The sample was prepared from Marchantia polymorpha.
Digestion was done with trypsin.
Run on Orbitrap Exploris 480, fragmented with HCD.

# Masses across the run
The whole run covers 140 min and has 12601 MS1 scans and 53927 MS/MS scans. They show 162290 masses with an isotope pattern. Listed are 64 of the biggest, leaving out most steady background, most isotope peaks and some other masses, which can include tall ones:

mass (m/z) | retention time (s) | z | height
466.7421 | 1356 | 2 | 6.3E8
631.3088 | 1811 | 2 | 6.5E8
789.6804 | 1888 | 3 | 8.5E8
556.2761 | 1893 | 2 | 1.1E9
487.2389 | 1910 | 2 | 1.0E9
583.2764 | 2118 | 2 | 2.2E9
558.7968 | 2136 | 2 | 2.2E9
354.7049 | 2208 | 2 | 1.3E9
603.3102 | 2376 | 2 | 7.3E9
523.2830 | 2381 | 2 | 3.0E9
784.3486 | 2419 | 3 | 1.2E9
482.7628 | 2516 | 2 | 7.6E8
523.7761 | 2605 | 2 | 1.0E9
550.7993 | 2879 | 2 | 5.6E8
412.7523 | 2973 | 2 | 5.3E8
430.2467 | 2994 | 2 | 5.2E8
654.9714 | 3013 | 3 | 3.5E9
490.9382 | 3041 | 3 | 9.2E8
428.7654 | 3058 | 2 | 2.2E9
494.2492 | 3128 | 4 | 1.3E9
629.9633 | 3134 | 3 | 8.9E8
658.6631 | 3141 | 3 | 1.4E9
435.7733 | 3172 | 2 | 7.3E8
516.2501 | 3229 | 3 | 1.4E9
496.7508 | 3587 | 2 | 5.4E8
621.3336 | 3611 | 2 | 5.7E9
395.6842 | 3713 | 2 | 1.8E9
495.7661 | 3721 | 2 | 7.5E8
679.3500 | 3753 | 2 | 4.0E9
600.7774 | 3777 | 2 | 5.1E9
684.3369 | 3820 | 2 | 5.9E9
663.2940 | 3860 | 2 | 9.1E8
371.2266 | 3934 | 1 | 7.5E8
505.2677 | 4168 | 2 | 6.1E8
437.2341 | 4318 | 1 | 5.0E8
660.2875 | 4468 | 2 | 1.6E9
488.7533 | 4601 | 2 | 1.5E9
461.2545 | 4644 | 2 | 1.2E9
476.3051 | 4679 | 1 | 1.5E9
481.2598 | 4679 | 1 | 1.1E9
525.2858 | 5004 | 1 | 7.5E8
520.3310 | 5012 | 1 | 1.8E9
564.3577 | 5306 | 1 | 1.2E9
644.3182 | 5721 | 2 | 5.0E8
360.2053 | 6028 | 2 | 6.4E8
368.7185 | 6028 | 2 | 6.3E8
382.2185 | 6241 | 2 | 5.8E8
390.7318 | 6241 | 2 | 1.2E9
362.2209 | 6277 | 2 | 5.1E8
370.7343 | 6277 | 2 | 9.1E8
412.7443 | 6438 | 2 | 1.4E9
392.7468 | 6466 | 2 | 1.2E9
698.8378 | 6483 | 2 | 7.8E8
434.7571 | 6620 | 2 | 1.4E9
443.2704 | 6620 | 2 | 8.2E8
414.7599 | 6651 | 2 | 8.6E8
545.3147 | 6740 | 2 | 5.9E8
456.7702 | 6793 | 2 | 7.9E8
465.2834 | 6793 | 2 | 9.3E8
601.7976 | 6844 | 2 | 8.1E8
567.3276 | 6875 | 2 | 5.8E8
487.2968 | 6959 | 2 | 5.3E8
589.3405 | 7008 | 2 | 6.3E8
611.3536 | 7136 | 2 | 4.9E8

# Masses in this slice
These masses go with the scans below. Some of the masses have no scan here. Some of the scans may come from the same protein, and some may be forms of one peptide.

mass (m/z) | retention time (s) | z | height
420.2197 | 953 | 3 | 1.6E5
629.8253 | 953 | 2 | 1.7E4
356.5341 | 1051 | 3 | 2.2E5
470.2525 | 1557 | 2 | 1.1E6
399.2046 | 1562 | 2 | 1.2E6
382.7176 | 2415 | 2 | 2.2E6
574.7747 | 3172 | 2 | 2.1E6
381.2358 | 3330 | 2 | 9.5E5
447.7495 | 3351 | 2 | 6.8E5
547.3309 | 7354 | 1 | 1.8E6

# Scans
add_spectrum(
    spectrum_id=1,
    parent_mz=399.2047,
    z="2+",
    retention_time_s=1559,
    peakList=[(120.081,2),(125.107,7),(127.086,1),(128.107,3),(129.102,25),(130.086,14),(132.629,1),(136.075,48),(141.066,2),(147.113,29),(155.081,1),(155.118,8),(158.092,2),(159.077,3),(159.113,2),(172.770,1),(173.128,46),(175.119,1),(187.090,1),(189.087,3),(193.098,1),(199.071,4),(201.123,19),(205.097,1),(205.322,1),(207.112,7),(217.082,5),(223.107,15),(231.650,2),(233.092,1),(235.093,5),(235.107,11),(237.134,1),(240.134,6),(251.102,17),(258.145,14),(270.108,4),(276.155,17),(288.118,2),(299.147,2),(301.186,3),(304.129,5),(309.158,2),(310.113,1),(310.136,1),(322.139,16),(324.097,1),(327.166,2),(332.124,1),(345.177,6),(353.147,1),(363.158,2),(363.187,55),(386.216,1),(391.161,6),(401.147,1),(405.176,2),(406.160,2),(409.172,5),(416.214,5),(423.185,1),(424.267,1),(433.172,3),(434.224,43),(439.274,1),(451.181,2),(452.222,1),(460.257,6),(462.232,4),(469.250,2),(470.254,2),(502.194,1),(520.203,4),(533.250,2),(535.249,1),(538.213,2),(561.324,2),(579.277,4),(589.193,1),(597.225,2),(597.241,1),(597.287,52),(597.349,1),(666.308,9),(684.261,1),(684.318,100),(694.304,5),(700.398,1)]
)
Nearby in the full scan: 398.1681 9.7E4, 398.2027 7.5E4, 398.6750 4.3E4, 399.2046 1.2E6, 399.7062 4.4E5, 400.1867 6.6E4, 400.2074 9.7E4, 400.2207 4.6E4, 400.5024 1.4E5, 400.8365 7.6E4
Candidates:
1) LSYASEK: 99%
Source protein: Protein translocase subunit SecA (Mp_5g09750, A0AAF6BGP6)
Peak assignments: 129.102 is y_1-H2O, 130.086 is y_1-NH3, 136.075 is imm Y, 141.066 is int AS-H2O, 147.113 is y_1, 159.077 is int AS, 173.128 is a_2, 189.087 is int SE-CO, 199.071 is int SE-H2O, 201.123 is b_2, 207.112 is int YA-CO, 217.082 is int SE, 223.107 is int SY-CO, 233.092 is int SY-H2O, 235.107 is int YA, 251.102 is int SY, 258.145 is y_2-H2O, 270.108 is int ASE-H2O, 276.155 is y_2, 288.118 is int ASE, 299.147 is y_5 2+, 304.129 is int SYA-H2O, 322.139 is int SYA, 345.177 is y_3-H2O, 363.187 is y_3, 409.172 is int SYAS, 416.214 is y_4-H2O, 434.224 is y_4, 451.181 is int YASE, 579.277 is y_5-H2O, 597.287 is y_5, 666.308 is y_6-H2O, 684.318 is y_6

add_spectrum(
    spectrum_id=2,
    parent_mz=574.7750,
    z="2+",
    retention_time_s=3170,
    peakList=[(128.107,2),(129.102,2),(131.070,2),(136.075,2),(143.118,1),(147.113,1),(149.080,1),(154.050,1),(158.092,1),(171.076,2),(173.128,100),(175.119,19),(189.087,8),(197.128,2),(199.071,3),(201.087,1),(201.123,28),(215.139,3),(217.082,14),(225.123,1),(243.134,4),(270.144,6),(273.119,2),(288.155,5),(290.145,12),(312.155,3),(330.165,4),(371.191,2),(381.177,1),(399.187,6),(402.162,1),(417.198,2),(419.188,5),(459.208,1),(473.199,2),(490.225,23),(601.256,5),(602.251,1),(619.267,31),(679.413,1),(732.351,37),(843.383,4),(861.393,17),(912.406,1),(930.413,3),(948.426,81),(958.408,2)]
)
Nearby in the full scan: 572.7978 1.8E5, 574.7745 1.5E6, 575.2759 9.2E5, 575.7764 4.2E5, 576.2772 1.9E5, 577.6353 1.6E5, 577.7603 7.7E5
Candidates:
1) SLSELEAEDR: 99%
Source protein: Protein translocase subunit SecA (Mp_5g09750, A0AAF6BGP6)
Peak assignments: 158.092 is y_1-NH3, 173.128 is a_2, 175.119 is y_1, 189.087 is int SE-CO, 199.071 is int SE-H2O, 201.087 is int EA, 201.123 is b_2, 215.139 is int EL-CO, 217.082 is int SE, 225.123 is int EL-H2O, 243.134 is int EL, 270.144 is b_3-H2O, 273.119 is y_2-NH3, 288.155 is b_3, 290.145 is y_2, 312.155 is int LSE-H2O, 330.165 is int LSE, 399.187 is b_4-H2O, 402.162 is y_3-NH3, 417.198 is b_4, 419.188 is y_3, 459.208 is int SELE, 473.199 is y_4-NH3, 490.225 is y_4, 601.256 is y_5-H2O, 619.267 is y_5, 732.351 is y_6, 843.383 is y_7-H2O, 861.393 is y_7, 930.413 is y_8-H2O, 948.426 is y_8

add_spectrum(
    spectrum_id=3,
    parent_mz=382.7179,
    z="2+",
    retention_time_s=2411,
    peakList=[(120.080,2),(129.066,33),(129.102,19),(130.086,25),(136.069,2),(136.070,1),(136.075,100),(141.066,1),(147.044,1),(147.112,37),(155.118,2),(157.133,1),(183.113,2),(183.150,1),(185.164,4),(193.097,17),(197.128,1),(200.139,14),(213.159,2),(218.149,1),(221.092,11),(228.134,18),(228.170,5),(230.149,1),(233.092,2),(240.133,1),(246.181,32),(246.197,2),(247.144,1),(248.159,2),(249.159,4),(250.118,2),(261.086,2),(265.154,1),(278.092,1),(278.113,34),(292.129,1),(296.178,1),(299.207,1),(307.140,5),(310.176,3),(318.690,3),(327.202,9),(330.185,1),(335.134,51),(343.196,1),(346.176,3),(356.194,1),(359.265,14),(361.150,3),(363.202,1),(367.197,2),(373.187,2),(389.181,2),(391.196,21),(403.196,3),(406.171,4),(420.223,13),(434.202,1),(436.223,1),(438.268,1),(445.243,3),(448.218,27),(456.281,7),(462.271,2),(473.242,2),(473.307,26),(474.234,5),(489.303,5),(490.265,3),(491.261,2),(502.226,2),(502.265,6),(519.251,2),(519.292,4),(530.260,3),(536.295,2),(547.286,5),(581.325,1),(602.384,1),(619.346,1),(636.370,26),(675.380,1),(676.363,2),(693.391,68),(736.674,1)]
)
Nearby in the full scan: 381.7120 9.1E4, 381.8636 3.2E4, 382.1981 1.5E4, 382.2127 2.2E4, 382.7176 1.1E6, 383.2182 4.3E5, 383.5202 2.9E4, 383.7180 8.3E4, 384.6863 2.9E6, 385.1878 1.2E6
Candidates:
1) AGYNLVK: 99%
Source protein: Uncharacterized protein (AXG93_2727s1350, A0A176VBT1)
Peak assignments: 129.066 is b_2, 129.102 is y_1-H2O, 130.086 is y_1-NH3, 136.075 is imm Y, 147.112 is y_1, 185.164 is int LV-CO, 193.097 is int GY-CO, 200.139 is int NL-CO, 213.159 is int LV, 221.092 is int GY, 228.134 is int NL, 228.170 is y_2-H2O, 246.181 is y_2, 250.118 is int YN-CO, 278.113 is int YN, 292.129 is b_3, 310.176 is y_5-NH3 2+, 318.690 is y_5 2+, 327.202 is int NLV, 335.134 is int GYN, 359.265 is y_3, 391.196 is int YNL, 406.171 is b_4, 448.218 is int GYNL, 456.281 is y_4-NH3, 473.307 is y_4, 490.265 is int YNLV, 491.261 is a_5, 502.226 is b_5-NH3, 519.251 is b_5, 619.346 is y_5-NH3, 636.370 is y_5, 676.363 is y_6-NH3, 693.391 is y_6

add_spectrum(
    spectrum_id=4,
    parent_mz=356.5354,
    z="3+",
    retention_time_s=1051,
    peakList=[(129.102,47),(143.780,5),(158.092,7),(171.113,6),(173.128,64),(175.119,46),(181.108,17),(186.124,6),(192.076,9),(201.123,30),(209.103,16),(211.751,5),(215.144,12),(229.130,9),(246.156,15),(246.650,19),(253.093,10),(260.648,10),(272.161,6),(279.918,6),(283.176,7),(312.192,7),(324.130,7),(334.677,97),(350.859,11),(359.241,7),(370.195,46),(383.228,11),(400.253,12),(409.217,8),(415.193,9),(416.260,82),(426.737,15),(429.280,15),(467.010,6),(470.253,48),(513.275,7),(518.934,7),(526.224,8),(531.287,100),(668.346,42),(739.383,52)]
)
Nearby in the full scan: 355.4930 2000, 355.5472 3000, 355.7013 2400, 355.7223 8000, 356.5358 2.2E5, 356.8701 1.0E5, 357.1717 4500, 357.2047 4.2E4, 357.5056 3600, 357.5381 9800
Candidates:
1) KSLAHDGLAR: 99%
Source protein: 40S ribosomal protein S12 (AXG93_1713s1080, A0A176VQY8)
Peak assignments: 158.092 is y_1-NH3, 171.113 is int GL, 173.128 is int SL-CO, 175.119 is y_1, 181.108 is int AH-CO, 201.123 is int SL, 209.103 is int AH, 229.130 is y_2-NH3, 246.156 is y_2, 253.093 is int HD, 260.648 is b_5-NH3 2+, 272.161 is int SLA, 312.192 is b_3-NH3, 324.130 is int AHD, 334.677 is y_6 2+, 350.859 is p-NH3 3+, 359.241 is y_3, 370.195 is y_7 2+, 383.228 is b_4-NH3, 400.253 is b_4, 409.217 is int SLAH, 416.260 is y_4, 426.737 is y_8 2+, 470.253 is y_9 2+, 513.275 is y_5-H2O, 531.287 is y_5, 668.346 is y_6, 739.383 is y_7

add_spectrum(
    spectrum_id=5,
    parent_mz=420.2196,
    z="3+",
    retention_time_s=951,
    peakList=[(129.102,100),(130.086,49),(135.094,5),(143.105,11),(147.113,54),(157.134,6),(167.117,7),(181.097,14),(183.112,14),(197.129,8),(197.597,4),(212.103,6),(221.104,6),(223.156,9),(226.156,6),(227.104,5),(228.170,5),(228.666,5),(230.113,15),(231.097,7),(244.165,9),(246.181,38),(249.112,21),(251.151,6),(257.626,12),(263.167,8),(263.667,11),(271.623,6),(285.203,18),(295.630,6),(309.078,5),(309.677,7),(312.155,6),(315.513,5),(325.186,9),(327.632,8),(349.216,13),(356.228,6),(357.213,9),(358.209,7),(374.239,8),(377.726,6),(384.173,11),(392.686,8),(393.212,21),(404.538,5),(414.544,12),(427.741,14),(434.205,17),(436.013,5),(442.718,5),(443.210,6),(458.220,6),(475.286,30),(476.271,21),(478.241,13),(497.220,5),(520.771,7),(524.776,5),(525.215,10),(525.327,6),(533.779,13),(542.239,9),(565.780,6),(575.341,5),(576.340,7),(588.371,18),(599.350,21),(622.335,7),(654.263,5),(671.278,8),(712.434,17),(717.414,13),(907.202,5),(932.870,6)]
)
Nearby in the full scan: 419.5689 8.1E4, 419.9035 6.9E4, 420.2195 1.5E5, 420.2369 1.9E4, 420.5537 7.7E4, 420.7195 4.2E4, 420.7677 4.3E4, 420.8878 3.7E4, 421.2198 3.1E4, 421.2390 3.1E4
Candidates:
1) KM[Oxidation]EHELTQVK: 99%
Source protein: Protein CASP (AXG93_2278s1520, A0A176WI88)
Peak assignments: 129.102 is y_1-H2O, 130.086 is y_1-NH3, 147.113 is y_1, 228.170 is y_2-H2O, 246.181 is y_2, 271.623 is b_4 2+, 327.632 is b_5-NH3 2+, 356.228 is y_3-H2O, 357.213 is y_3-NH3, 374.239 is y_3, 384.173 is b_6-NH3 2+, 392.686 is b_6 2+, 414.544 is p-NH3 3+, 427.741 is y_7 2+, 434.205 is b_7-H2O 2+, 443.210 is b_7 2+, 475.286 is y_4, 478.241 is b_4-CH4SO, 525.215 is b_4-NH3, 533.779 is y_9-CH4SO 2+, 542.239 is b_4, 565.780 is y_9 2+, 588.371 is y_5, 671.278 is b_5, 717.414 is y_6

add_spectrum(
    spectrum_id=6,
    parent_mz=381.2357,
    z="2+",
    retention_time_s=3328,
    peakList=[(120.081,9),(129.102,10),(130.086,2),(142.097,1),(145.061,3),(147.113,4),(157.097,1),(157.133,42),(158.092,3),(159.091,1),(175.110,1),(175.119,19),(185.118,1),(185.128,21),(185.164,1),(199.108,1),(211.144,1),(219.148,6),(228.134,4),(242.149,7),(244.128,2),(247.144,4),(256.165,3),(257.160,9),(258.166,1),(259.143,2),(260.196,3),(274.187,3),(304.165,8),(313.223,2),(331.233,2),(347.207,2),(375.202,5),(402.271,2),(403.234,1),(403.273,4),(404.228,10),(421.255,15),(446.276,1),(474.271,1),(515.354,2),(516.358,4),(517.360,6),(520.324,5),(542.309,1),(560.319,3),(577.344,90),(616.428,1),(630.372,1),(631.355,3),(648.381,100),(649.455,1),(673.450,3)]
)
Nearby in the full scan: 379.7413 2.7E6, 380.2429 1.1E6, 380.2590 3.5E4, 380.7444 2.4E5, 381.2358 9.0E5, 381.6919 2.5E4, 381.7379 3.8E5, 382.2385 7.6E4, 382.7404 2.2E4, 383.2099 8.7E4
Candidates:
1) IAGVFVR: 99%
Source protein: Protein translocase subunit SecA (Mp_5g09750, A0AAF6BGP6)
Peak assignments: 120.081 is imm F, 129.102 is int GV-CO, 157.097 is int GV, 157.133 is a_2, 158.092 is y_1-NH3, 175.119 is y_1, 185.128 is b_2, 219.148 is int VF-CO, 228.134 is int AGV, 242.149 is b_3, 247.144 is int VF, 257.160 is y_2-NH3, 274.187 is y_2, 304.165 is int GVF, 375.202 is int AGVF, 403.234 is int GVFV, 404.228 is y_3-NH3, 421.255 is y_3, 520.324 is y_4, 560.319 is y_5-NH3, 577.344 is y_5, 631.355 is y_6-NH3, 648.381 is y_6
Probable second peptide in the scan: SGVLAALK (2+), giving 145.061 is b_2, 147.113 is y_1, 244.128 is b_3, 260.196 is y_2, 331.233 is y_3, 402.271 is y_4, 515.354 is y_5

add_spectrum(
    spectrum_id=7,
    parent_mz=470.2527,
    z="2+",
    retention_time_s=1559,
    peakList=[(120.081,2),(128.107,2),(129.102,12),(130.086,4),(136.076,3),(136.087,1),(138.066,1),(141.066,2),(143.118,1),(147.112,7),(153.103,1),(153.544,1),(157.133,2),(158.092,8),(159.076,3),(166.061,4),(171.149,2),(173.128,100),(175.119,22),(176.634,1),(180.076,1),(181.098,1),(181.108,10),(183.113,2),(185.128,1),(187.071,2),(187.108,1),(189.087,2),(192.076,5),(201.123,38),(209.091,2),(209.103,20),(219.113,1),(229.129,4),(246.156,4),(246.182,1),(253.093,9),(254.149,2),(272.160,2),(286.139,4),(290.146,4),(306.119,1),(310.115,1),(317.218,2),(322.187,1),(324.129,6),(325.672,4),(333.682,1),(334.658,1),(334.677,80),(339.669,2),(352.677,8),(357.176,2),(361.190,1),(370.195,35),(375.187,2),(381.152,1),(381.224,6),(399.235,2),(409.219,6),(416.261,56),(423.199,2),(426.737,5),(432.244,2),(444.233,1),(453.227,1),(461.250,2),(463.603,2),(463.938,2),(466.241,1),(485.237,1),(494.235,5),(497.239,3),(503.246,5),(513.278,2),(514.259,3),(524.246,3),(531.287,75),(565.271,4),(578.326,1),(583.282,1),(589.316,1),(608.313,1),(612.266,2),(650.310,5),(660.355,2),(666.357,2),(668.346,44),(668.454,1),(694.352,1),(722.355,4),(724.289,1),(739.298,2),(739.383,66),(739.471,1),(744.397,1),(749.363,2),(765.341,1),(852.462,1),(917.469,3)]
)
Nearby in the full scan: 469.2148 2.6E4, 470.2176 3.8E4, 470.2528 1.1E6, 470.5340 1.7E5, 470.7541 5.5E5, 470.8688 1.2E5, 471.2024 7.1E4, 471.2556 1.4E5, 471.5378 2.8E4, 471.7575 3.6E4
Compared with scan 4, the neutral mass is about 128.09 Da lighter. Recurring here: that scan's y_2, y_4, y_5, y_6, y_6 2+, y_7, y_7 2+ and y_8 2+. Shifted by that mass: that scan's b_4 to 272.160 (b_3 here).
Candidates:
1) SLAHDGLAR: 99%
Source protein: 40S ribosomal protein S12 (AXG93_1713s1080, A0A176VQY8)
Peak assignments: 157.133 is int LA-CO, 158.092 is y_1-NH3, 173.128 is a_2, 175.119 is y_1, 181.108 is int AH-CO, 183.113 is b_2-H2O, 185.128 is int LA, 201.123 is b_2, 209.103 is int AH, 229.129 is y_2-NH3, 246.156 is y_2, 253.093 is int HD, 254.149 is b_3-H2O, 272.160 is b_3, 286.139 is int DGL, 310.115 is int HDG, 322.187 is int LAH, 324.129 is int AHD, 325.672 is y_6-H2O 2+, 334.677 is y_6 2+, 357.176 is int DGLA, 361.190 is y_7-H2O 2+, 370.195 is y_7 2+, 381.152 is int AHDG, 381.224 is a_4, 399.235 is y_4-NH3, 409.219 is b_4, 416.261 is y_4, 423.199 is int HDGL, 426.737 is y_8 2+, 461.250 is p-H2O 2+, 513.278 is y_5-H2O, 514.259 is y_5-NH3, 524.246 is b_5, 531.287 is y_5, 666.357 is a_7, 668.346 is y_6, 694.352 is b_7, 722.355 is y_7-NH3, 739.383 is y_7, 852.462 is y_8
Probable second peptide in the scan: KASSEPM[Oxidation]EVDAVK (3+), giving 147.112 is y_1, 246.182 is y_2, 317.218 is y_3, 432.244 is y_4, 503.246 is b_5, 660.355 is y_6

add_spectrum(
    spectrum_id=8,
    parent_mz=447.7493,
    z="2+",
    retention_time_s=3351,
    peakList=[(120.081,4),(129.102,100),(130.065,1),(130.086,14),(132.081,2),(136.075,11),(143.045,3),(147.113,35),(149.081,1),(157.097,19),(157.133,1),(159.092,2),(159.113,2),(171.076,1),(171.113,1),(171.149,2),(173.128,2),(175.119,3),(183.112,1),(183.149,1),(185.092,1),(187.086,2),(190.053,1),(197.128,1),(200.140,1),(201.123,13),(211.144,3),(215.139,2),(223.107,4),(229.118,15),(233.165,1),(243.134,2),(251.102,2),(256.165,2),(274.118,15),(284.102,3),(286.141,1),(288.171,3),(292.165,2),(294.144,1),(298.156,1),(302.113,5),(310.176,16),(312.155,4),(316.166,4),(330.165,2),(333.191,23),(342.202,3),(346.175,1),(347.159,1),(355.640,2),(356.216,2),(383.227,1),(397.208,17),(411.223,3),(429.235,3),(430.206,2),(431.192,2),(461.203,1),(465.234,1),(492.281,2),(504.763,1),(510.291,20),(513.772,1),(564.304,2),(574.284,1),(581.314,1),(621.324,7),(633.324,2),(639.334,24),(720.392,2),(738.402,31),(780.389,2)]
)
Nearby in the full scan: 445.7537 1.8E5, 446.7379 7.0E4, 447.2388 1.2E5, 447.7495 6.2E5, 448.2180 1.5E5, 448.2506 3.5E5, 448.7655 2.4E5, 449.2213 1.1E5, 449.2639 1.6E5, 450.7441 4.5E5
Candidates:
1) GVVELSYK: 99%
Source protein: Uncharacterized protein (AXG93_2727s1350, A0A176VBT1)
Peak assignments: 129.102 is a_2, 130.086 is y_1-NH3, 136.075 is imm Y, 147.113 is y_1, 157.097 is b_2, 173.128 is int LS-CO, 183.112 is int LS-H2O, 201.123 is int LS, 215.139 is int EL-CO, 223.107 is int SY-CO, 229.118 is int VE, 243.134 is int EL, 251.102 is int SY, 256.165 is b_3, 292.165 is y_2-H2O, 310.176 is y_2, 312.155 is int ELS-H2O, 330.165 is int ELS, 342.202 is int VEL, 397.208 is y_3, 429.235 is int VELS, 492.281 is y_4-H2O, 510.291 is y_4, 621.324 is y_5-H2O, 639.334 is y_5, 720.392 is y_6-H2O, 738.402 is y_6

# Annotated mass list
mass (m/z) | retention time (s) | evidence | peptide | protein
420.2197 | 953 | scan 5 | KM[Oxidation]EHELTQVK | Protein CASP (A0A176WI88)
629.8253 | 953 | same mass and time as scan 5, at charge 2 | KM[Oxidation]EHELTQVK | Protein CASP (A0A176WI88)
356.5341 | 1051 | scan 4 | KSLAHDGLAR | 40S ribosomal protein S12 (A0A176VQY8)
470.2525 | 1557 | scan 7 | SLAHDGLAR | 40S ribosomal protein S12 (A0A176VQY8)
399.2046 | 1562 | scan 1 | LSYASEK | Protein translocase subunit SecA (A0AAF6BGP6)
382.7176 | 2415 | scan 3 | AGYNLVK | Uncharacterized protein (A0A176VBT1)
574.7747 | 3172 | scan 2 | SLSELEAEDR | Protein translocase subunit SecA (A0AAF6BGP6)
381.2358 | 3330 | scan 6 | IAGVFVR | Protein translocase subunit SecA (A0AAF6BGP6)
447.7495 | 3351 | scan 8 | GVVELSYK | Uncharacterized protein (A0A176VBT1)
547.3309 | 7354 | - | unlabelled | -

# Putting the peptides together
- Scans 1, 2 and 6: 3 peptides of Protein translocase subunit SecA (Mp_5g09750, A0AAF6BGP6). These scans cover residues 345-351 and 677-693 of its 1058 residues.
- Scans 3 and 8: 2 peptides of Uncharacterized protein (AXG93_2727s1350, A0A176VBT1). These scans cover residues 113-120 and 134-140 of its 168 residues.
- Scans 4 and 7: 2 peptides of 40S ribosomal protein S12 (AXG93_1713s1080, A0A176VQY8). These scans cover residues 39-48 of its 146 residues.